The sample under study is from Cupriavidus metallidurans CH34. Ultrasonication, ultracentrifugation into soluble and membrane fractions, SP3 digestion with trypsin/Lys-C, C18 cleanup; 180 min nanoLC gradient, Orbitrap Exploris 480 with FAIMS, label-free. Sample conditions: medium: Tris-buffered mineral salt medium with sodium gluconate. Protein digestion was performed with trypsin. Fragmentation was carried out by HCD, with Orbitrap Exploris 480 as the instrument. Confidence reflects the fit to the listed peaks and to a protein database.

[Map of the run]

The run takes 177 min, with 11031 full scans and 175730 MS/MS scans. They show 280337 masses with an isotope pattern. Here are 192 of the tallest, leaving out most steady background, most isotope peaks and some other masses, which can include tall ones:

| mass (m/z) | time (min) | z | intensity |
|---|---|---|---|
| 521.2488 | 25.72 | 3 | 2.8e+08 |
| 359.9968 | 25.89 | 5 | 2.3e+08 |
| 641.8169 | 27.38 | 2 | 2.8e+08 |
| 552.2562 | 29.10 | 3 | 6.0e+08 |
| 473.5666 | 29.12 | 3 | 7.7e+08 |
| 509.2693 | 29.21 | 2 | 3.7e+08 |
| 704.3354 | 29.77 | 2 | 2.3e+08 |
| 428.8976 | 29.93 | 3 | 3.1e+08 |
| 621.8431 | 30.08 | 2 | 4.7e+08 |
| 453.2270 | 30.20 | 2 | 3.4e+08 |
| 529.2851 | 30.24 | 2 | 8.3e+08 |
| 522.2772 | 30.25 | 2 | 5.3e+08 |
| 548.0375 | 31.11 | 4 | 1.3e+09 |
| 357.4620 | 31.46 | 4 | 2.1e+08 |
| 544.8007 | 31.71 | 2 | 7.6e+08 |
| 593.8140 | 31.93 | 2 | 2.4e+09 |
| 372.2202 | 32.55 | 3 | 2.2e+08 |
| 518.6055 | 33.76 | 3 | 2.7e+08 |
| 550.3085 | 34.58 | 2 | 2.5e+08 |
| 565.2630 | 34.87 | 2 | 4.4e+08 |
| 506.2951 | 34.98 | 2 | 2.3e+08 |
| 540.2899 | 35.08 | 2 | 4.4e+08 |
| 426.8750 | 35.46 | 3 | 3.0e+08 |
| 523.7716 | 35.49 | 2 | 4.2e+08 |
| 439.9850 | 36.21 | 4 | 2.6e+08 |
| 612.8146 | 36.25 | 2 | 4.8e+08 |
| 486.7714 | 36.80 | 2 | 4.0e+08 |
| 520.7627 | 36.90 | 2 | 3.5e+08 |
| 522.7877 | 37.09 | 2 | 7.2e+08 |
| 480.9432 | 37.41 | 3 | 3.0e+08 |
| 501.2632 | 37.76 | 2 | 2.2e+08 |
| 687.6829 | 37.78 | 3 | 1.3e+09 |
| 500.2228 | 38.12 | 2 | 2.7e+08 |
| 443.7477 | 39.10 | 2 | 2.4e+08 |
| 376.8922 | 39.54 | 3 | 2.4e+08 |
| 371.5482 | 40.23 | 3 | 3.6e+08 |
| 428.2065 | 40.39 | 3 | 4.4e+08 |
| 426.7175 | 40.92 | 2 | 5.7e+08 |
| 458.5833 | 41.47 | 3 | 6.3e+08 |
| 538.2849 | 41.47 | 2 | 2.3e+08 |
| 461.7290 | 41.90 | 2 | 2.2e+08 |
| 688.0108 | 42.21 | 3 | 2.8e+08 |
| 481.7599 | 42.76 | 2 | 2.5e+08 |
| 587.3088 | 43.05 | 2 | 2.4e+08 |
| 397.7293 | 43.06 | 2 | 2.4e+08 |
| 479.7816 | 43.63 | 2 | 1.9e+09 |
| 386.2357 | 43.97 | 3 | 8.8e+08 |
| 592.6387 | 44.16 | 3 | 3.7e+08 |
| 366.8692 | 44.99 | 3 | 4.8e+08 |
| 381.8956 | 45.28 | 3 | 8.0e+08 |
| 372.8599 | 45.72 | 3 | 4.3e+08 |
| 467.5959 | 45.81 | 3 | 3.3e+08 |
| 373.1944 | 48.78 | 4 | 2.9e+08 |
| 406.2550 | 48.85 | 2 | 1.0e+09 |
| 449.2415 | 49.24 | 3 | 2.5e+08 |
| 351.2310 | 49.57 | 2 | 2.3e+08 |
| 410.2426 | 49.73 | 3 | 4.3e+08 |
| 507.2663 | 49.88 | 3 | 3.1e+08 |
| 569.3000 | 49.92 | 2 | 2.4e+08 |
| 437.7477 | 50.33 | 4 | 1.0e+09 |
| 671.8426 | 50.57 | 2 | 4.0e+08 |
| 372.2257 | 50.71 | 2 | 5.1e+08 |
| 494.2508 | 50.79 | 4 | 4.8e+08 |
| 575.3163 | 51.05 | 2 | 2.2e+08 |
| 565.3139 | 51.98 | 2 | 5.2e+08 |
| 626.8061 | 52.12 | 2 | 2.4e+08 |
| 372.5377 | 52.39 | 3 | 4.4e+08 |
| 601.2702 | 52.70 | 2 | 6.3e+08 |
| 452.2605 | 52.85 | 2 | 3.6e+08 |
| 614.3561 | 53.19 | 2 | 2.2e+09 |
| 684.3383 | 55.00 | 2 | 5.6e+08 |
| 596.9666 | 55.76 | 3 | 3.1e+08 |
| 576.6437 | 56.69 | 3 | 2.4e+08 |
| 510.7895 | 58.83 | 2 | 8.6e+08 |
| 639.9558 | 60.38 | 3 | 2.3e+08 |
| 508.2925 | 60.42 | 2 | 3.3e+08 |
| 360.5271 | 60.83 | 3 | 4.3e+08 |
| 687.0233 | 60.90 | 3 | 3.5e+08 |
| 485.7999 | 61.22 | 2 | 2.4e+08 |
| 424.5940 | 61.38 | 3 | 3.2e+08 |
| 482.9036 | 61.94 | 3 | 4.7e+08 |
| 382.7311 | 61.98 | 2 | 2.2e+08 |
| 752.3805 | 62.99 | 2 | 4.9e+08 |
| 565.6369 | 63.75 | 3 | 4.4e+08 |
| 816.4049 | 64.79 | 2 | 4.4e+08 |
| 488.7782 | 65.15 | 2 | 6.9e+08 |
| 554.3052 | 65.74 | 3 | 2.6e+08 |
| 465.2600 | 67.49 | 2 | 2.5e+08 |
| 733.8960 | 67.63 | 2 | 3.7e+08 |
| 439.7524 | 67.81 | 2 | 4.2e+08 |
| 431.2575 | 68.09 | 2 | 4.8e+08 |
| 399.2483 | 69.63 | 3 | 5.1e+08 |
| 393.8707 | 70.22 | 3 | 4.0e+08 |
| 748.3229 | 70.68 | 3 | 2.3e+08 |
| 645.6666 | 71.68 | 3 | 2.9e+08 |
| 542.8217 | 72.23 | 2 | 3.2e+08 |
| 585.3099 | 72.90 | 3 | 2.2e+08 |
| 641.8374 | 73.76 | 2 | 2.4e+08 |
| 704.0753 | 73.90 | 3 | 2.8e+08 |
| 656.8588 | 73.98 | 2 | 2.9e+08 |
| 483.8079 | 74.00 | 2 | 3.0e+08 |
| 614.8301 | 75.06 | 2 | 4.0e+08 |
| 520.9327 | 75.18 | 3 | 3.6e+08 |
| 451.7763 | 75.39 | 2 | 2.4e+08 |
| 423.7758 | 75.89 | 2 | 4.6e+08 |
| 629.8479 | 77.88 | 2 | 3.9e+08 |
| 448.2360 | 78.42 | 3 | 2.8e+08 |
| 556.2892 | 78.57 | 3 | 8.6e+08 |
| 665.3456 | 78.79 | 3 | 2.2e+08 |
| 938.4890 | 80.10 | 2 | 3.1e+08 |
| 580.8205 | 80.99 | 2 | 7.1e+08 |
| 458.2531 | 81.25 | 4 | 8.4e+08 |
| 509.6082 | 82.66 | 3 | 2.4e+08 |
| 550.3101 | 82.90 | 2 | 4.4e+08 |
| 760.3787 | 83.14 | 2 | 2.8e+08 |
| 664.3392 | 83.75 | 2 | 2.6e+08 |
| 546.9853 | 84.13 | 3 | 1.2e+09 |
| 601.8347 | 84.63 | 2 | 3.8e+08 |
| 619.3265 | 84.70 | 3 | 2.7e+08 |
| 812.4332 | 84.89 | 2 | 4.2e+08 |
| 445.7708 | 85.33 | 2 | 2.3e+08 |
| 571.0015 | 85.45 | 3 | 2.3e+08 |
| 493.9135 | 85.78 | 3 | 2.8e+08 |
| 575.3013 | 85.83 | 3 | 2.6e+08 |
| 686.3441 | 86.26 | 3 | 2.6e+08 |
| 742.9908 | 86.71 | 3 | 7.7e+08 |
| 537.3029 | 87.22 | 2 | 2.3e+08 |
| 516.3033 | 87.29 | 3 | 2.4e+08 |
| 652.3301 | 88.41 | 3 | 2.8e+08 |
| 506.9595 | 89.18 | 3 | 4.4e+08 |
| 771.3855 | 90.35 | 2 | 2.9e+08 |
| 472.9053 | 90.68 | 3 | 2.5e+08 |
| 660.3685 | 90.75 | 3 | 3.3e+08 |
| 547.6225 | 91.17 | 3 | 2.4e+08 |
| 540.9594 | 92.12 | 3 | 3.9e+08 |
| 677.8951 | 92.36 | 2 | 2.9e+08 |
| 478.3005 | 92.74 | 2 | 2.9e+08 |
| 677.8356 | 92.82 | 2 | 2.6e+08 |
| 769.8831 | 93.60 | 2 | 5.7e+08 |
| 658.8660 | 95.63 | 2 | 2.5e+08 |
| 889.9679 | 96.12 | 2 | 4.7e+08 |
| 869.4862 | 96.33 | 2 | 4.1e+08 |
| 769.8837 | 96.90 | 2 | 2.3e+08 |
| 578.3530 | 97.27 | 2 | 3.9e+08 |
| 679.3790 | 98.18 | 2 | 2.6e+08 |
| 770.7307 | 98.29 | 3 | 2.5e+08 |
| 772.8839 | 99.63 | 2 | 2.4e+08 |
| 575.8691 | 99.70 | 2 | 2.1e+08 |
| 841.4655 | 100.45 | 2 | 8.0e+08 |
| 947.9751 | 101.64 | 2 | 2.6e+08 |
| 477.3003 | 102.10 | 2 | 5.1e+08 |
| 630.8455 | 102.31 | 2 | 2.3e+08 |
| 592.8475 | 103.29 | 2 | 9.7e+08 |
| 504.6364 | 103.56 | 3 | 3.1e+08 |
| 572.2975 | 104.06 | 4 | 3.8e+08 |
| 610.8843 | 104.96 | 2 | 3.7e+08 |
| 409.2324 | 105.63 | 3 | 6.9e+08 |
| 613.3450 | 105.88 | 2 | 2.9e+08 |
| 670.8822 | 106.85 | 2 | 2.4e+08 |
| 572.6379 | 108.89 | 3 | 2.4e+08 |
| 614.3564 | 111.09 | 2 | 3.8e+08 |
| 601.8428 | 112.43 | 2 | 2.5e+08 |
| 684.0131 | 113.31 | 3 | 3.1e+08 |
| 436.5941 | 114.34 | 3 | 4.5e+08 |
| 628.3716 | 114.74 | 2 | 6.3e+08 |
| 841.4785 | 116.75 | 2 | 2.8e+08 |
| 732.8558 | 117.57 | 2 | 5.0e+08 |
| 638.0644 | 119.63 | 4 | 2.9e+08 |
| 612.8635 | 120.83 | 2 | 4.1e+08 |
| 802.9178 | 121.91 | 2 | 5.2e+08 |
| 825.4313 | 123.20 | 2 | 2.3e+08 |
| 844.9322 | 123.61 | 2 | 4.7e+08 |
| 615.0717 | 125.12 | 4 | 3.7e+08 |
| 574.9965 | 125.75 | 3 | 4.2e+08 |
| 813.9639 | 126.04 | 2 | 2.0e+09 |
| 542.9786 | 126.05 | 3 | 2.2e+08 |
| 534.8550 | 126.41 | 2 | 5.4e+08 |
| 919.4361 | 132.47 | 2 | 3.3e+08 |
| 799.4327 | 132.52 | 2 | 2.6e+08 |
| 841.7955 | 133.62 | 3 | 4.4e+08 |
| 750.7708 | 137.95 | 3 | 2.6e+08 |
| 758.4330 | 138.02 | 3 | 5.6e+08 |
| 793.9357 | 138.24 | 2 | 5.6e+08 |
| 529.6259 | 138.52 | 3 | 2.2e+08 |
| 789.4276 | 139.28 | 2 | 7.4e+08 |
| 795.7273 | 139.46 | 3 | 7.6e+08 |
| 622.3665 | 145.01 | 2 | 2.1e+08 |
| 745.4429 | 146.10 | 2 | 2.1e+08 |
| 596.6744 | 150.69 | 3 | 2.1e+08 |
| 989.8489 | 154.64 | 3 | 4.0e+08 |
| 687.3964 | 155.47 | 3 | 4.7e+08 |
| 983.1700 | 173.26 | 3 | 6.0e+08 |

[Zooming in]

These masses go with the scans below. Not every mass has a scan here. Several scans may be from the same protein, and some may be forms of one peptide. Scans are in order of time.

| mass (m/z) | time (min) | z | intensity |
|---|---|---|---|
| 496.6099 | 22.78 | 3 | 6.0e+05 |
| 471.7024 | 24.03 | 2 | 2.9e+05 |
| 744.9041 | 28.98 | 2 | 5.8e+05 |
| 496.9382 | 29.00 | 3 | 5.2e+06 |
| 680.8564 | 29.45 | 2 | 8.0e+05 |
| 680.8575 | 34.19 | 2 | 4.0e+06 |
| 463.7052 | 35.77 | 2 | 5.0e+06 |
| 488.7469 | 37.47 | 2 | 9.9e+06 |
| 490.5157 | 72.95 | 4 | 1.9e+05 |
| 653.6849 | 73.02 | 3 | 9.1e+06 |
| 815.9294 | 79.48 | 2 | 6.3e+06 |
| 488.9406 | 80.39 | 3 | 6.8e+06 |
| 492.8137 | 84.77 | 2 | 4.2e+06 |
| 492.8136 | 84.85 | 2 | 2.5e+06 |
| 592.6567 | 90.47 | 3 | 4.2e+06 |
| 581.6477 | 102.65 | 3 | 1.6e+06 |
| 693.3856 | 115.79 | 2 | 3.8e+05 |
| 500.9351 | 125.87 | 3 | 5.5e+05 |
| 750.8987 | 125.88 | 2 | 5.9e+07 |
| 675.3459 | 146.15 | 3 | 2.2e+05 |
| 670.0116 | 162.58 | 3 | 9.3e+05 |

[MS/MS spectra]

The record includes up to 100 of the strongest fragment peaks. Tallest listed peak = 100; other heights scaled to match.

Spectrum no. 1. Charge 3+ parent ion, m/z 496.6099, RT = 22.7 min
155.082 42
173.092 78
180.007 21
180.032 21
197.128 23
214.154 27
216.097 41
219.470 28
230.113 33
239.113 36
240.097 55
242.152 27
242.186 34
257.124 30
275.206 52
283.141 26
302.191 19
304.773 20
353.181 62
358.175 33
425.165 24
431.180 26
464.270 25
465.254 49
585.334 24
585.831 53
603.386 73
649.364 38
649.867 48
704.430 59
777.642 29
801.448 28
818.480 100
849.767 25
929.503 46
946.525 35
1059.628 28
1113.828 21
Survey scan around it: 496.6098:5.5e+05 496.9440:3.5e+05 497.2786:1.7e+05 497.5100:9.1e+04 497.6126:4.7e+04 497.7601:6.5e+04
Labelled peaks:
y2: 275.206
y5: 603.386
y5^2+: 302.191
y6: 704.430
y7: 818.480
y8: 946.525
y9: 1059.628
b2: 173.092
y7-NH3: 801.448
y8-NH3: 929.503
y8-NH3^2+: 465.254
y10-H2O^2+: 585.334
y10-NH3^2+: 585.831
y11-H2O^2+: 649.364
y11-NH3^2+: 649.867
b2-H2O: 155.082
b3-H2O: 283.141
QL-CO internal: 214.154
NT internal: 216.097
TQ internal: 230.113
QL internal: 242.152
LK internal: 242.186
QQ internal: 257.124
TQQ internal: 358.175
Best match: ATQQLQNTSQLKK
Reliability: very strong
Could also be: none
Source protein: Large ribosomal subunit protein uL29 (rpmC, Q1LI45)

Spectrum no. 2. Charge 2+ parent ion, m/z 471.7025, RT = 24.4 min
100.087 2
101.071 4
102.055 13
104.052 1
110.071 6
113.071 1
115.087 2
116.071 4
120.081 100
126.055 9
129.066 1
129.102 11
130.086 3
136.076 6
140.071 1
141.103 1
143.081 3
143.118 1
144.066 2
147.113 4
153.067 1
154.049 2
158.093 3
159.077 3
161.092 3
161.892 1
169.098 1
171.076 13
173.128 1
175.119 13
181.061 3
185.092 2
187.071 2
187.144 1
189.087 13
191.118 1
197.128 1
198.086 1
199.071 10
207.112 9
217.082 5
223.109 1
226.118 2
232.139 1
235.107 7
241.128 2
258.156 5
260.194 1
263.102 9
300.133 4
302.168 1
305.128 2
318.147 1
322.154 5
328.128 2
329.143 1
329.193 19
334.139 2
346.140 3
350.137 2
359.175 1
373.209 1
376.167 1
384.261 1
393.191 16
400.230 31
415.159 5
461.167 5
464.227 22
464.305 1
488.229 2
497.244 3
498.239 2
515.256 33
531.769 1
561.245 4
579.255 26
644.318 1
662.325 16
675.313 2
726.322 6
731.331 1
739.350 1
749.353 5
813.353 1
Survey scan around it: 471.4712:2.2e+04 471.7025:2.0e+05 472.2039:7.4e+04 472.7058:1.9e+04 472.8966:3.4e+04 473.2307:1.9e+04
Labelled peaks:
y1: 175.119
y2: 322.154
y3: 393.191
y4: 464.227
y5: 579.255
y6: 726.322
y7: 813.353
b2: 217.082
y1-NH3: 158.093
y2-CH4SO: 258.156
y2-NH3: 305.128
y3-CH4SO: 329.193
y3-NH3: 376.167
y4-CH4SO: 400.230
y5-CH4SO: 515.256
y5-H2O: 561.245
y6-CH4SO: 662.325
y7-CH4SO: 749.353
b2-H2O: 199.071
b3-H2O: 346.140
b4-H2O: 461.167
a1: 102.055
a2: 189.087
AA-CO internal: 115.087
AA internal: 143.081
DA-CO internal: 159.077
DA internal: 187.071
SF-CO internal: 207.112
SF internal: 235.107
FD internal: 263.102
FDA internal: 334.139
SFD internal: 350.137
imm(M): 104.052
imm(F): 120.081
Best match: ESFDAAM(+15.99)R
Reliability: very strong
Could also be: none
Source protein: Phosphoribosylglycinamide formyltransferase (purN, Q1LJC5)

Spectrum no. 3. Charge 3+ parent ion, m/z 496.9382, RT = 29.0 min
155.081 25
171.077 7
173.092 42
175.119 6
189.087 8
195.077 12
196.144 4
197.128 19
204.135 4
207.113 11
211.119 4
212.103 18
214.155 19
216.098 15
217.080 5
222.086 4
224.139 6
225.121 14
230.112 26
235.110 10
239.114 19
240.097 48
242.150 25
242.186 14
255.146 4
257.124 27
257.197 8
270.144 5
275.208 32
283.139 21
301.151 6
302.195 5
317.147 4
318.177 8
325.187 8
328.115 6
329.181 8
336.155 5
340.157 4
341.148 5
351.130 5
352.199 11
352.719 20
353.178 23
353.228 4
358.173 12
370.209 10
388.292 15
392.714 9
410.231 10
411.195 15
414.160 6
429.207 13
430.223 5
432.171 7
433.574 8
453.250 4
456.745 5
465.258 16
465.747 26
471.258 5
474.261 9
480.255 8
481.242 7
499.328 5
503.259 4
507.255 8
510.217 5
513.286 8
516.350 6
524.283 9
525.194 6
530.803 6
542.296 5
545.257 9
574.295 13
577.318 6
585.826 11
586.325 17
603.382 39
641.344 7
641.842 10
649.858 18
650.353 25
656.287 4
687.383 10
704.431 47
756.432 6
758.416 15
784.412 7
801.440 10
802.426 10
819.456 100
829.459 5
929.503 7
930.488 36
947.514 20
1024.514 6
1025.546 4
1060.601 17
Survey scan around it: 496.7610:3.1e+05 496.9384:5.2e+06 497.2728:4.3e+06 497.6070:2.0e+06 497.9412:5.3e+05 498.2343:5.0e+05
Relative to scan 1, the neutral mass is about 0.98 Da heavier. Shared peaks include scan 1's b2, y2, y5, y5^2+ and y6. Moved by the same mass: scan 1's y7 to 819.456, y8 to 947.514, y9 to 1060.601.
Labelled peaks:
y2: 275.208
y3: 388.292
y4: 516.350
y5: 603.382
y5^2+: 302.195
y6: 704.431
y6^2+: 352.719
y7: 819.456
y7^2+: 410.231
y8: 947.514
y8^2+: 474.261
y9: 1060.601
y9^2+: 530.803
b2: 173.092
b3: 301.151
b4: 429.207
b5: 542.296
y2-H2O: 257.197
y4-NH3: 499.328
y7-H2O: 801.440
y7-NH3: 802.426
y8-H2O: 929.503
y8-NH3: 930.488
y8-H2O^2+: 465.258
y8-NH3^2+: 465.747
y10-H2O^2+: 585.826
y10-NH3^2+: 586.325
y11-H2O^2+: 649.858
y11-NH3^2+: 650.353
b2-H2O: 155.081
b3-H2O: 283.139
b4-H2O: 411.195
b5-H2O: 524.283
TS-H2O internal: 171.077
TS internal: 189.087
TQ-H2O internal: 212.103
QL-CO internal: 214.155
SQ internal: 216.098
N(+0.98)T internal: 217.080
TQ internal: 230.112
QL internal: 242.150
LK internal: 242.186
QQ internal: 257.124
TSQ internal: 317.147
SQL internal: 329.181
TQQ internal: 358.173
QQL internal: 370.209
QN(+0.98)TS internal: 432.171
TQQL internal: 471.258
Best match: ATQQLQN(+0.98)TSQLKK
Reliability: very strong
Could also be: none
Source protein: Large ribosomal subunit protein uL29 (rpmC, Q1LI45)

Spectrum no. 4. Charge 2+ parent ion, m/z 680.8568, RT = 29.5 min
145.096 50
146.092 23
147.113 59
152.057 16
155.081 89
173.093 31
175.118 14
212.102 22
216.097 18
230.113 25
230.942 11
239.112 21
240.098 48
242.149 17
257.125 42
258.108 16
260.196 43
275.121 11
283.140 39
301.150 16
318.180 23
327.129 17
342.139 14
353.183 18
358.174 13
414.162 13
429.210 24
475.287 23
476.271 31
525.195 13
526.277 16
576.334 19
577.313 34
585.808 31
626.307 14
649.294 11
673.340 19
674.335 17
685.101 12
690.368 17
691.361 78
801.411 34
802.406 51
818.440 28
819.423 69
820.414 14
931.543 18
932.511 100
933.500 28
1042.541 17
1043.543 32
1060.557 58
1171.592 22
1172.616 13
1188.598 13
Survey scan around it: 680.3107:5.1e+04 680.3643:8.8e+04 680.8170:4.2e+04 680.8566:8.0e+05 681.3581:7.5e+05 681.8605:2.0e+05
Compared with scan 3, the neutral mass is about 128.09 Da lighter. The peaks in common include scan 3's b2, b3 and b4. Shifted by that mass: scan 3's y2 to 147.113 (y1 here), y3 to 260.196 (y2 here), y5 to 475.287 (y4 here), y6 to 576.334 (y5 here), y7 to 691.361 (y6 here).
Labelled peaks:
y1: 147.113
y2: 260.196
y4: 475.287
y5: 576.334
y6: 691.361
y7: 819.423
y8: 932.511
y9: 1060.557
b2: 173.093
b3: 301.150
b4: 429.210
y6-NH3: 674.335
y7-H2O: 801.411
y9-H2O: 1042.541
y9-NH3: 1043.543
y10-NH3: 1171.592
y10-H2O^2+: 585.808
b2-H2O: 155.081
b3-H2O: 283.140
a2: 145.096
TQ-H2O internal: 212.102
SQ internal: 216.097
TQ internal: 230.113
QL internal: 242.149
QQ internal: 257.125
TQQ internal: 358.174
Best match: ATQQLQN(+0.98)TSQLK
Reliability: moderate
Could also be: ATQQLQNTSQ(+0.98)LK, very weak
Source protein: Large ribosomal subunit protein uL29 (rpmC, Q1LI45)

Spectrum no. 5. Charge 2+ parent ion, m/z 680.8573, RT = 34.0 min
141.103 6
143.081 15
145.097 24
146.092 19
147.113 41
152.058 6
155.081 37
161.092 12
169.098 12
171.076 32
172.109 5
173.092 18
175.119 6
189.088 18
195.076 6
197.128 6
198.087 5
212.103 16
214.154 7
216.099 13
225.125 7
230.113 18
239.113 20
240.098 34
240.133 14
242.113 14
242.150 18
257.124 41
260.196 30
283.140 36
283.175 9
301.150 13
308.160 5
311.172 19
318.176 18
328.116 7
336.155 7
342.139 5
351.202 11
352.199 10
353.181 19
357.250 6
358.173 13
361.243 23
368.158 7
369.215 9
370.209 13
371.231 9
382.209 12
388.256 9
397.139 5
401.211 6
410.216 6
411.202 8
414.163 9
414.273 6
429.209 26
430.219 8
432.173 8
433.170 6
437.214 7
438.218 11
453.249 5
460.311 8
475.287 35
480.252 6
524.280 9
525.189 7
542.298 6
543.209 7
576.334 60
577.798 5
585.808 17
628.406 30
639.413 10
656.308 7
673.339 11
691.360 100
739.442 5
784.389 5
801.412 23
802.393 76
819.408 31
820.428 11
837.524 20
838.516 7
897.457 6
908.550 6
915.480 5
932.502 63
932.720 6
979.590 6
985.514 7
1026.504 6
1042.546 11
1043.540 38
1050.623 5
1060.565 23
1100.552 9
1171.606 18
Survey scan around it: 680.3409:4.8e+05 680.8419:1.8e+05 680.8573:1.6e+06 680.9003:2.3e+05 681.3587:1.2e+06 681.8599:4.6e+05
Compared with scan 3, this peptide measures about 128.09 Da lighter. Recurring here: that scan's b2, b3, b4 and b5. Shifted by that mass: scan 3's y2 to 147.113 (y1 here), y3 to 260.196 (y2 here), y4 to 388.256 (y3 here), y5 to 475.287 (y4 here), y6 to 576.334 (y5 here).
Labelled peaks:
y1: 147.113
y2: 260.196
y3: 388.256
y4: 475.287
y5: 576.334
y6: 691.360
y7^2+: 410.216
y8: 932.502
y9: 1060.565
b2: 173.092
b3: 301.150
b4: 429.209
b5: 542.298
y3-NH3: 371.231
y7-H2O: 801.412
y7-NH3: 802.393
y7-H2O^2+: 401.211
y8-NH3: 915.480
y9-H2O: 1042.546
y9-NH3: 1043.540
y10-NH3: 1171.606
y10-H2O^2+: 585.808
b2-H2O: 155.081
b3-H2O: 283.140
b4-H2O: 411.202
b5-H2O: 524.280
a2: 145.097
TS-CO internal: 161.092
TS-H2O internal: 171.076
TS internal: 189.088
SQ-H2O internal: 198.087
TQ-H2O internal: 212.103
QL-CO internal: 214.154
SQ internal: 216.099
TQ internal: 230.113
QL internal: 242.150
QQ internal: 257.124
TQQ internal: 358.173
QQL internal: 370.209
QN(+0.98)TS internal: 432.173
Best match: ATQQLQN(+0.98)TSQLK
Reliability: very strong
Could also be: none
Source protein: Large ribosomal subunit protein uL29 (rpmC, Q1LI45)

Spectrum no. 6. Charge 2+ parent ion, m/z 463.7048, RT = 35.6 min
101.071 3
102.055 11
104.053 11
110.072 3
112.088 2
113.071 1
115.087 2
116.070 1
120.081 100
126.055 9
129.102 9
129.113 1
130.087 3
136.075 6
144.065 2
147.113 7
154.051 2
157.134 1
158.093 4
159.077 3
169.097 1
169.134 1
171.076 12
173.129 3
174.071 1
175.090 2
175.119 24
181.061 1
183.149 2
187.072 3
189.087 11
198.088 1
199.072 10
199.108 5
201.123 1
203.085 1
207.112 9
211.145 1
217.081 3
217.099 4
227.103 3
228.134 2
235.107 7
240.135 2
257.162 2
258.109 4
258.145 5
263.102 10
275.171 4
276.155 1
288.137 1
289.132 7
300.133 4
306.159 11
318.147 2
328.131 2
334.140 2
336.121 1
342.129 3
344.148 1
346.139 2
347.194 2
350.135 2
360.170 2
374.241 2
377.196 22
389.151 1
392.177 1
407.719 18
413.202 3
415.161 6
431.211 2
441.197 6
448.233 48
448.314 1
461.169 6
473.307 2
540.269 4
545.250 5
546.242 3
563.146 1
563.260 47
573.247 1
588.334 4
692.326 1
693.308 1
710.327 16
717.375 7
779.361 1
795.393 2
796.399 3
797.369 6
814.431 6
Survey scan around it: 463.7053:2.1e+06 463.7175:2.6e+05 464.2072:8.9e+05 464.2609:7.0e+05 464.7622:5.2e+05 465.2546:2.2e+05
Relative to scan 2, the neutral mass is about 16.00 Da lighter. Shared peaks include scan 2's b2 and y1. Shifted by that mass: that scan's y2 to 306.159, y3 to 377.196, y4 to 448.233, y5 to 563.260, y6 to 710.327.
Labelled peaks:
y1: 175.119
y2: 306.159
y3: 377.196
y4: 448.233
y5: 563.260
y6: 710.327
b2: 217.081
y1-NH3: 158.093
y2-NH3: 289.132
y3-NH3: 360.170
y4-NH3: 431.211
y5-H2O: 545.250
y6-NH3: 693.308
b2-H2O: 199.072
b3-H2O: 346.139
b4-H2O: 461.169
a1: 102.055
a2: 189.087
DA-CO internal: 159.077
AM-CO internal: 175.090
DA internal: 187.072
AM internal: 203.085
SF-CO internal: 207.112
SF-H2O internal: 217.099
SF internal: 235.107
DAA internal: 258.109
FD internal: 263.102
FDA internal: 334.140
SFD internal: 350.135
DAAM internal: 389.151
imm(M): 104.053
imm(R-NH3): 112.088
imm(F): 120.081
imm(R): 129.113
Best match: ESFDAAMR
Reliability: very strong
Could also be: none
Source protein: Phosphoribosylglycinamide formyltransferase (purN, Q1LJC5)
Probably co-isolated: LPEDVVQK (2+, m/z 464.26): y1 147.113, b2 211.145, y2 275.171, y3 374.241, y4 473.307, y5 588.334, y6 717.375, y7 814.431

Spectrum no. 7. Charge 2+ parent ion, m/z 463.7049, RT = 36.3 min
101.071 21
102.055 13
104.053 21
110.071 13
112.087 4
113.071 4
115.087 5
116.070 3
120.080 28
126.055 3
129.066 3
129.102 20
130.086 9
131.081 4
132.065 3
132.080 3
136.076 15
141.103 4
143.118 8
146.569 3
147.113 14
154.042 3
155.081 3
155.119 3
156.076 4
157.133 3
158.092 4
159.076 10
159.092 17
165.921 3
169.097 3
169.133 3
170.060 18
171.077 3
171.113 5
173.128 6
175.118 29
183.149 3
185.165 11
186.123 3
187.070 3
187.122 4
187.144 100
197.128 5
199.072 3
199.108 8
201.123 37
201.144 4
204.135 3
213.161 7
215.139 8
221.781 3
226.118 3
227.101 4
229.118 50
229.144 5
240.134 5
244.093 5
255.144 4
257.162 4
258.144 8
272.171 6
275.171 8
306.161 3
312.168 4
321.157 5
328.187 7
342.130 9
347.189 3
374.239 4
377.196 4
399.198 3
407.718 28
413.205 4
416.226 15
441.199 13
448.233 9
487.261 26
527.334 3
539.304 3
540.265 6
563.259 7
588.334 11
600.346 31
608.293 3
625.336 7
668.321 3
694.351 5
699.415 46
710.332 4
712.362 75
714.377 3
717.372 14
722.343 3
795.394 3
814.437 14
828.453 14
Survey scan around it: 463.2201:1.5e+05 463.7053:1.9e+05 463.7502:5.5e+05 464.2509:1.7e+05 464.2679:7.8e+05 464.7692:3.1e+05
Same precursor as scan 6. The peaks in common include that scan's y1, y2, y3, y4, y5 and y6.
Labelled peaks:
y1: 175.118
y2: 306.161
y3: 377.196
y4: 448.233
y5: 563.259
y6: 710.332
y1-NH3: 158.092
b2-H2O: 199.072
a1: 102.055
imm(M): 104.053
imm(R-NH3): 112.087
imm(F): 120.080
Best match: ESFDAAMR
Reliability: strong
Could also be: none
Source protein: Phosphoribosylglycinamide formyltransferase (purN, Q1LJC5)

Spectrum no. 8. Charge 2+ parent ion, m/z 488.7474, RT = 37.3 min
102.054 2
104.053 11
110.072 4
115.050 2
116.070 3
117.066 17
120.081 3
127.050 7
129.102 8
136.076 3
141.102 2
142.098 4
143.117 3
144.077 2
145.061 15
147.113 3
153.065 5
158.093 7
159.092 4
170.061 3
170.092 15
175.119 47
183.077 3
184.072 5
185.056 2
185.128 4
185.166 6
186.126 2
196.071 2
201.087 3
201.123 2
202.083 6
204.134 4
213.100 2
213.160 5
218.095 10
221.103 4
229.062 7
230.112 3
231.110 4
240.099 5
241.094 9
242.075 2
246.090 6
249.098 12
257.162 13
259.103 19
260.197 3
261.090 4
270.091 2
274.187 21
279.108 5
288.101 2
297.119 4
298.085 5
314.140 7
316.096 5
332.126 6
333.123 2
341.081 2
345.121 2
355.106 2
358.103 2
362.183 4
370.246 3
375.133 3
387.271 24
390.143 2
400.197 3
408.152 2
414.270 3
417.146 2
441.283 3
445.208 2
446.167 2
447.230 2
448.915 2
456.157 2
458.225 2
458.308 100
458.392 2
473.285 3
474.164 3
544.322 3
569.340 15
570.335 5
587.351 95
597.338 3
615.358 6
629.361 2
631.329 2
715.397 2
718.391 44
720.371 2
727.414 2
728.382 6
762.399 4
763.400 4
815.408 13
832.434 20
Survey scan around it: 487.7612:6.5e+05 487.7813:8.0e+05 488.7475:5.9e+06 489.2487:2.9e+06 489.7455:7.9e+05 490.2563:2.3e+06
Labelled peaks:
y1: 175.119
y2: 274.187
y3: 387.271
y4: 458.308
y5: 587.351
y6: 718.391
y7: 832.434
b2: 145.061
b3: 259.103
b4: 390.143
y1-NH3: 158.093
y2-NH3: 257.162
y3-NH3: 370.246
y4-NH3: 441.283
y5-H2O: 569.340
y7-NH3: 815.408
b2-H2O: 127.050
b3-H2O: 241.094
b3-NH3: 242.075
a2: 117.066
a3: 231.110
EA-H2O internal: 183.077
SN-H2O internal: 184.072
AI internal: 185.128
IV-CO internal: 185.166
EA internal: 201.087
SN internal: 202.083
IV internal: 213.160
NM-CO internal: 218.095
NM internal: 246.090
ME internal: 261.090
MEA internal: 332.126
SNM internal: 333.123
NME internal: 375.133
MEAI internal: 445.208
NMEA internal: 446.167
imm(E): 102.054
imm(M): 104.053
Best match: GSNMEAIVR
Reliability: very strong
Could also be: none
Source protein: Phosphoribosylglycinamide formyltransferase (purN, Q1LJC5)

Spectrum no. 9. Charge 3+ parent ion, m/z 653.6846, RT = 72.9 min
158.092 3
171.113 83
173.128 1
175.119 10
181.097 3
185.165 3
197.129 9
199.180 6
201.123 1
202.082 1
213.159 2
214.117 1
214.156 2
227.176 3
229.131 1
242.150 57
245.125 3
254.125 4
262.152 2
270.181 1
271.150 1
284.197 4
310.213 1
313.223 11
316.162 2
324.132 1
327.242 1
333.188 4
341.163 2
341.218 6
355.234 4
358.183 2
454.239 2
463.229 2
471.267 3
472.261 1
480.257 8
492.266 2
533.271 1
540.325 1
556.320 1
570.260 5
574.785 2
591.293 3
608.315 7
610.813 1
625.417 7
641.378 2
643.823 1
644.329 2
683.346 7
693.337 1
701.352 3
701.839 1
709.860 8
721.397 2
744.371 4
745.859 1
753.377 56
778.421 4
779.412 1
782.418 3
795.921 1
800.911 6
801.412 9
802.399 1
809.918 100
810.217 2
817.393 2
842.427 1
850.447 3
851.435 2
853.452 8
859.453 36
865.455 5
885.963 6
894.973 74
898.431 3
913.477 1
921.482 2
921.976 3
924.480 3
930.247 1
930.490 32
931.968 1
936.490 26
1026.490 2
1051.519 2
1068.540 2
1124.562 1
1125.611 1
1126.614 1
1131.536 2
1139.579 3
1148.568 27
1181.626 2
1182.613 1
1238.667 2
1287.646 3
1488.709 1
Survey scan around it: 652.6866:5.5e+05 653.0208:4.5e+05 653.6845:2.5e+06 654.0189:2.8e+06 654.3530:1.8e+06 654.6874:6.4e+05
Labelled peaks:
y1: 175.119
y2: 262.152
y3: 333.188
y4: 480.257
y5: 608.315
y6: 721.397
y7: 778.421
y8: 865.455
y9: 936.490
y10: 1051.519
y11: 1148.568
y11^2+: 574.785
y13^2+: 709.860
y14^2+: 753.377
y15^2+: 809.918
y16^2+: 859.453
y17^2+: 894.973
y18^2+: 930.490
b2: 171.113
b3: 242.150
b4: 341.218
b12: 1181.626
y1-NH3: 158.092
y2-NH3: 245.125
y3-NH3: 316.162
y4-NH3: 463.229
y5-NH3: 591.293
y11-NH3: 1131.536
y12-NH3: 1287.646
y12-NH3^2+: 644.329
y13-NH3^2+: 701.352
y14-NH3: 1488.709
y14-H2O^2+: 744.371
y15-H2O^2+: 800.911
y15-NH3^2+: 801.412
y16-H2O^2+: 850.447
y17-H2O^2+: 885.963
y18-H2O^2+: 921.482
y18-NH3^2+: 921.976
a3: 214.156
a4: 313.223
LS-CO internal: 173.128
VL-CO internal: 185.165
LS internal: 201.123
SN internal: 202.082
VL internal: 213.159
NR internal: 271.150
AVL internal: 284.197
AAVL internal: 355.234
SNR internal: 358.183
LSNR internal: 471.267
Best match: VAAVLSNRPDASGLQFASR
Reliability: very strong
Could also be: none
Source protein: Phosphoribosylglycinamide formyltransferase (purN, Q1LJC5)

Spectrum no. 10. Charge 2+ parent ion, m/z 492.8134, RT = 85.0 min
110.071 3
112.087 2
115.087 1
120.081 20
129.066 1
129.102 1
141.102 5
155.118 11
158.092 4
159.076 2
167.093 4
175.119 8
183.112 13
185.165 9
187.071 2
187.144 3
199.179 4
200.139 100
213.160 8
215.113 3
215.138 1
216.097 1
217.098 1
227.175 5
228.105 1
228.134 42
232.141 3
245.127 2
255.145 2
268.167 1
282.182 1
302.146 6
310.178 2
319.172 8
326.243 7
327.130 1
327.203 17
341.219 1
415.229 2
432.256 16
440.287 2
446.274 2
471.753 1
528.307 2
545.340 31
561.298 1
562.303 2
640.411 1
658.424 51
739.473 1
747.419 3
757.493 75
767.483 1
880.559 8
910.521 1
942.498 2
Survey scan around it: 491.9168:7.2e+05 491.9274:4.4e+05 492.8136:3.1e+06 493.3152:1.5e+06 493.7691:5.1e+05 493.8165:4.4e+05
Labelled peaks:
y1: 175.119
y2: 232.141
y3: 319.172
y4: 432.256
y5: 545.340
y6: 658.424
y7: 757.493
b2: 228.134
b3: 327.203
b4: 440.287
y1-NH3: 158.092
y2-NH3: 215.113
y3-NH3: 302.146
y4-NH3: 415.229
y6-H2O: 640.411
b3-NH3: 310.178
a2: 200.139
IV-CO internal: 185.165
IL-CO internal: 199.179
IV internal: 213.160
IL internal: 227.175
IVI internal: 326.243
imm(R-NH3): 112.087
Best match: NIVILISGR
Reliability: very strong
Could also be: none
Source protein: Phosphoribosylglycinamide formyltransferase (purN, Q1LJC5)

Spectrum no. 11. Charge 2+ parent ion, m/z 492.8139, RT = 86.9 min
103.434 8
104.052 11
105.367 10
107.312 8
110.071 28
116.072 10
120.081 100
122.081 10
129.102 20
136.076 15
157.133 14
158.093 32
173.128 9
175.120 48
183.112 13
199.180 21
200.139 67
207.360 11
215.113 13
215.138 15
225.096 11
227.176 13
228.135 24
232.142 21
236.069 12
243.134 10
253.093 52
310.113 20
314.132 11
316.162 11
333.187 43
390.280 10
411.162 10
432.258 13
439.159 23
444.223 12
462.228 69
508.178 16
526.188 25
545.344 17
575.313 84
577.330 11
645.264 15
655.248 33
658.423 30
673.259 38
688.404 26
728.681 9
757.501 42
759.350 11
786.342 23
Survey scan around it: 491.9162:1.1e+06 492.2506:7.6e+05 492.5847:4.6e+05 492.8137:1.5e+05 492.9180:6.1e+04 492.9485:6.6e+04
Same precursor as scan 10, but 2 min later. Recurring here: that scan's b2, y1, y2, y4, y5, y6 and y7.
Labelled peaks:
y1: 175.120
y2: 232.142
y4: 432.258
y5: 545.344
y6: 658.423
y7: 757.501
b2: 228.135
y1-NH3: 158.093
y2-NH3: 215.113
a2: 200.139
Best match: NIVILISGR
Reliability: very strong
Could also be: none
Source protein: Phosphoribosylglycinamide formyltransferase (purN, Q1LJC5)

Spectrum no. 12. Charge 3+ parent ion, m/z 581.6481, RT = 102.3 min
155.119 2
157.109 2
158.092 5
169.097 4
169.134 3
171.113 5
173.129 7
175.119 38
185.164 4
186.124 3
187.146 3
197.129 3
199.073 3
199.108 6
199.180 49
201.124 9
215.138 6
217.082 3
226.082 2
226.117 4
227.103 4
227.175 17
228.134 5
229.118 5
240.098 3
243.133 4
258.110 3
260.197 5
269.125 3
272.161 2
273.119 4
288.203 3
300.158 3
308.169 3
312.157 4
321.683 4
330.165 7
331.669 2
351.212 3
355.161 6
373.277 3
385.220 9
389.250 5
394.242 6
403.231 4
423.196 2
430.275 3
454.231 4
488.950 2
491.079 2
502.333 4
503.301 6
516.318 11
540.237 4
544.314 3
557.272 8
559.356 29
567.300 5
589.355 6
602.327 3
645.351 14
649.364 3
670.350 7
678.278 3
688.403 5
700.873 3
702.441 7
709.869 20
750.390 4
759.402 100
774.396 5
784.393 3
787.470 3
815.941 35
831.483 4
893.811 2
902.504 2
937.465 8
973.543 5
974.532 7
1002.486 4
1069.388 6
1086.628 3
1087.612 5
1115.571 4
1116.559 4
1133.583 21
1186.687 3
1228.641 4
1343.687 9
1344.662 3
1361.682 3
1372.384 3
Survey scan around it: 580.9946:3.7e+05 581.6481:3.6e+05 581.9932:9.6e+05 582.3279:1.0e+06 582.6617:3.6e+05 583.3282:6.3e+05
Labelled peaks:
y2: 260.197
y3: 373.277
y3^2+: 187.146
y4: 502.333
y5: 589.355
y6: 702.441
y7: 831.483
y10: 1186.687
b6: 557.272
b7: 670.350
b8: 784.393
y12-NH3^2+: 649.364
b2-NH3: 226.117
b6-NH3: 540.237
Best match: GK(+57.02)DAAGLNQELSELLK
Reliability: very weak
Could also be: GKD(+57.02)AAGLNQELSELLK, very weak; (+57.02)-GKDAAGLNQELSELLK, very weak
Source protein: Large ribosomal subunit protein uL29 (rpmC, Q1LI45), if the peptide is right

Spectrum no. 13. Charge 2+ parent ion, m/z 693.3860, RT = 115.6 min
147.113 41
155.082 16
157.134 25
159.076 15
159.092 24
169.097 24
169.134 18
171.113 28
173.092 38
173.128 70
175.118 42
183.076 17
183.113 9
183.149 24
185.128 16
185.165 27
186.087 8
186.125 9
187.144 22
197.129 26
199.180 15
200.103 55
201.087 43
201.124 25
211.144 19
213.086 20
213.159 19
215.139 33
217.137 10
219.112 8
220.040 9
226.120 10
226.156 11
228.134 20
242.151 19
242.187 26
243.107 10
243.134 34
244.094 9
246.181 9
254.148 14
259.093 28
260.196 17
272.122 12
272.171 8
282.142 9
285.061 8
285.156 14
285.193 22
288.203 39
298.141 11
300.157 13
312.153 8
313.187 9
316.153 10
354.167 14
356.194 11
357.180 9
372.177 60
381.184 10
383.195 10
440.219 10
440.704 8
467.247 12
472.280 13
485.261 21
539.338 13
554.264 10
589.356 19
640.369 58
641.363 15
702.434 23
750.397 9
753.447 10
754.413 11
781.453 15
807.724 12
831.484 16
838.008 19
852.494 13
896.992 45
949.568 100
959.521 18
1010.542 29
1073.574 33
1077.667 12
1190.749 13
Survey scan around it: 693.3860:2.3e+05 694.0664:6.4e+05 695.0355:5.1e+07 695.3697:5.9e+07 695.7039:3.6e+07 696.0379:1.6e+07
Labelled peaks:
y1: 147.113
y2: 260.196
y5: 589.356
y6: 702.434
y7: 831.484
y9: 1073.574
b3: 200.103
b4: 313.187
y2-H2O: 242.187
a4: 285.193
Best match: AAGLNQELSELLK
Reliability: strong
Could also be: none
Source protein: Large ribosomal subunit protein uL29 (rpmC, Q1LI45)

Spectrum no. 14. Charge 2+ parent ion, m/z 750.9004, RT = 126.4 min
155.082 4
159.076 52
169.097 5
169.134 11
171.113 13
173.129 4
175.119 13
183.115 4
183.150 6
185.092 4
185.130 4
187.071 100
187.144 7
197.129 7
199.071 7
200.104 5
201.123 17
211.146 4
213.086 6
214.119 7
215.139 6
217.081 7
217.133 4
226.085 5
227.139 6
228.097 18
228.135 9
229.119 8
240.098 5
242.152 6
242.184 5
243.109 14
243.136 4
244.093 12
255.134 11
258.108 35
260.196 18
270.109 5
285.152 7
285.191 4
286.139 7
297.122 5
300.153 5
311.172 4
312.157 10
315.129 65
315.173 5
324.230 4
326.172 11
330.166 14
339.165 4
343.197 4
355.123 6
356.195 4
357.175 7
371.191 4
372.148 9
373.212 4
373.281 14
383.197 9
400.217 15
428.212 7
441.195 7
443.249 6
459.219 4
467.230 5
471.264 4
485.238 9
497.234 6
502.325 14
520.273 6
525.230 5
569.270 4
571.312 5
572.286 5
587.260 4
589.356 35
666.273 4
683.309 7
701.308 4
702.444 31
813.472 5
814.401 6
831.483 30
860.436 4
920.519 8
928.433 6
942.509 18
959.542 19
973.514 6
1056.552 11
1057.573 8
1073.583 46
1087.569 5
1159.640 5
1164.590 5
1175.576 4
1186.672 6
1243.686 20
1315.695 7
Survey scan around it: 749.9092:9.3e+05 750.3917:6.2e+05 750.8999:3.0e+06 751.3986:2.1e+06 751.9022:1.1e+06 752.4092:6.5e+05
Relative to scan 13, the neutral mass is about 115.03 Da heavier. Shared peaks include that scan's y2, y5, y6, y7 and y9. Shifted by that mass: that scan's b3 to 315.129 (b4 here), b4 to 428.212 (b5 here).
Labelled peaks:
y2: 260.196
y3: 373.281
y4: 502.325
y5: 589.356
y6: 702.444
y7: 831.483
y8: 959.542
y9: 1073.583
y10: 1186.672
y11: 1243.686
b2: 187.071
b3: 258.108
b4: 315.129
b5: 428.212
y2-H2O: 242.184
y7-H2O: 813.472
y8-NH3: 942.509
y8-H2O^2+: 471.264
y9-NH3: 1056.552
b3-H2O: 240.098
b4-H2O: 297.122
b6-NH3: 525.230
a2: 159.076
a5: 400.217
GL internal: 171.113
LS-CO internal: 173.129
LS-H2O internal: 183.115
SE-H2O internal: 199.071
AAG internal: 200.104
LS internal: 201.123
EL-CO internal: 215.139
SE internal: 217.081
LN internal: 228.135
AGL internal: 242.152
NQ internal: 243.109
EL internal: 243.136
ELS-H2O internal: 312.157
ELS internal: 330.166
LNQ internal: 356.195
QEL internal: 371.191
NQE internal: 372.148
LSEL internal: 443.249
LNQE internal: 485.238
Best match: DAAGLNQELSELLK
Reliability: very strong
Could also be: none
Source protein: Large ribosomal subunit protein uL29 (rpmC, Q1LI45)

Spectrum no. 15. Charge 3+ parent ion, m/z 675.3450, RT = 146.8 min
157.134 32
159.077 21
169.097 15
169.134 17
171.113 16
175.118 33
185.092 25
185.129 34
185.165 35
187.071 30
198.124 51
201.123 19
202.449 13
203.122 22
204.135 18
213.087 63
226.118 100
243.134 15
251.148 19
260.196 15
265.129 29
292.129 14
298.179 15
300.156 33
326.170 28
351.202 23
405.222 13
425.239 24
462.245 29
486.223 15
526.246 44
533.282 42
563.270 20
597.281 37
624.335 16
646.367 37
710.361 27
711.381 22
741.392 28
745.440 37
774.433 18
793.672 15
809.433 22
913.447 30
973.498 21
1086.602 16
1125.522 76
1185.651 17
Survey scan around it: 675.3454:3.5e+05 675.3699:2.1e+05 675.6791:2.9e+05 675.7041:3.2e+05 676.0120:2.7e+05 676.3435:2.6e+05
Labelled peaks:
y1: 175.118
y4: 526.246
y5: 597.281
y6: 710.361
y7: 809.433
y7^2+: 405.222
y11^2+: 624.335
b2: 187.071
b3: 300.156
b5: 486.223
y4-CH4SO: 462.245
y5-CH4SO: 533.282
y6-CH4SO: 646.367
y7-CH4SO: 745.440
a2: 159.077
PDL internal: 326.170
Best match: DAIDAYQPDLIVLAGFM(+15.99)R
Reliability: very strong
Could also be: none
Source protein: Phosphoribosylglycinamide formyltransferase (purN, Q1LJC5)

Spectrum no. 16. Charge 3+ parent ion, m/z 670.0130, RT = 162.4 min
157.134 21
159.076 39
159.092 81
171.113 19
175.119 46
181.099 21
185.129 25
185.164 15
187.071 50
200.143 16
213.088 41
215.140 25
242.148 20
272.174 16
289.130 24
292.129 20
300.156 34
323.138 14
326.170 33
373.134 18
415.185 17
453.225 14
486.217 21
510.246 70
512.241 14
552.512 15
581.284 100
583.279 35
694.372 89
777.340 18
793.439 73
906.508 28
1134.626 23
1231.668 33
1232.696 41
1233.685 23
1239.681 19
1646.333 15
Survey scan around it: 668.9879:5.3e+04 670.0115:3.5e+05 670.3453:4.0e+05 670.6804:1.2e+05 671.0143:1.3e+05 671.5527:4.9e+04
Compared with scan 15, the neutral mass is about 16.00 Da lighter. Recurring here: that scan's b2, b3, b5 and y1. Shifted by that mass: scan 15's y4 to 510.246, y5 to 581.284, y6 to 694.372, y7 to 793.439.
Labelled peaks:
y1: 175.119
y3: 453.225
y4: 510.246
y5: 581.284
y6: 694.372
y7: 793.439
y8: 906.508
y10: 1134.626
y11: 1231.668
b2: 187.071
b3: 300.156
b4: 415.185
b5: 486.217
b7: 777.340
y2-NH3: 289.130
a2: 159.076
AI-CO internal: 157.134
AI internal: 185.129
PD internal: 213.088
LAG internal: 242.148
YQ internal: 292.129
PDL internal: 326.170
Best match: DAIDAYQPDLIVLAGFMR
Reliability: very strong
Could also be: none
Source protein: Phosphoribosylglycinamide formyltransferase (purN, Q1LJC5)

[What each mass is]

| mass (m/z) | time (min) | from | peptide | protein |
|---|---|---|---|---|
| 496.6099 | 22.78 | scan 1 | ATQQLQNTSQLKK | rpmC |
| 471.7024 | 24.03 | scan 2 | ESFDAAM(+15.99)R | purN |
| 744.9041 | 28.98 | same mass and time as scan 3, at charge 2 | ATQQLQN(+0.98)TSQLKK | rpmC |
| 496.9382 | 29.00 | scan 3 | ATQQLQN(+0.98)TSQLKK | rpmC |
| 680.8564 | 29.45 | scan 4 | ATQQLQN(+0.98)TSQLK (site uncertain) | rpmC |
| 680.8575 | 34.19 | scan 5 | ATQQLQN(+0.98)TSQLK | rpmC |
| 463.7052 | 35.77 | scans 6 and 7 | ESFDAAMR | purN |
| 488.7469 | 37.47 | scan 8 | GSNMEAIVR | purN |
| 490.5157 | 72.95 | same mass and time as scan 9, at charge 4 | VAAVLSNRPDASGLQFASR | purN |
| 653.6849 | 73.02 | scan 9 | VAAVLSNRPDASGLQFASR | purN |
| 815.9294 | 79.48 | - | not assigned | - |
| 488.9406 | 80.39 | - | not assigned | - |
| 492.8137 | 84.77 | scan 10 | NIVILISGR | purN |
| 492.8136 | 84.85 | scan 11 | NIVILISGR | purN |
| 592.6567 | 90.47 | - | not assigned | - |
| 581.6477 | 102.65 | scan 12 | GK(+57.02)DAAGLNQELSELLK (only a guess) | rpmC, if the peptide is right |
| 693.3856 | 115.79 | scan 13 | AAGLNQELSELLK | rpmC |
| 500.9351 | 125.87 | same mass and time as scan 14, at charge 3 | DAAGLNQELSELLK | rpmC |
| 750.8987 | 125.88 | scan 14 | DAAGLNQELSELLK | rpmC |
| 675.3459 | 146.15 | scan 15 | DAIDAYQPDLIVLAGFM(+15.99)R | purN |
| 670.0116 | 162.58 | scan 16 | DAIDAYQPDLIVLAGFMR | purN |

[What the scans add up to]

- Scans 1, 3, 4, 5, 13 and 14: 4 peptides of Large ribosomal subunit protein uL29 (rpmC, Q1LI45). These scans cover residues 10-23 and 33-45 of its 64 residues. Scan 12 may belong here too.
- Scans 2, 6, 7, 8, 9, 10, 11, 15 and 16: 5 peptides of Phosphoribosylglycinamide formyltransferase (purN, Q1LJC5). These scans cover residues 3-20, 31-49 and 66-91 of its 220 residues.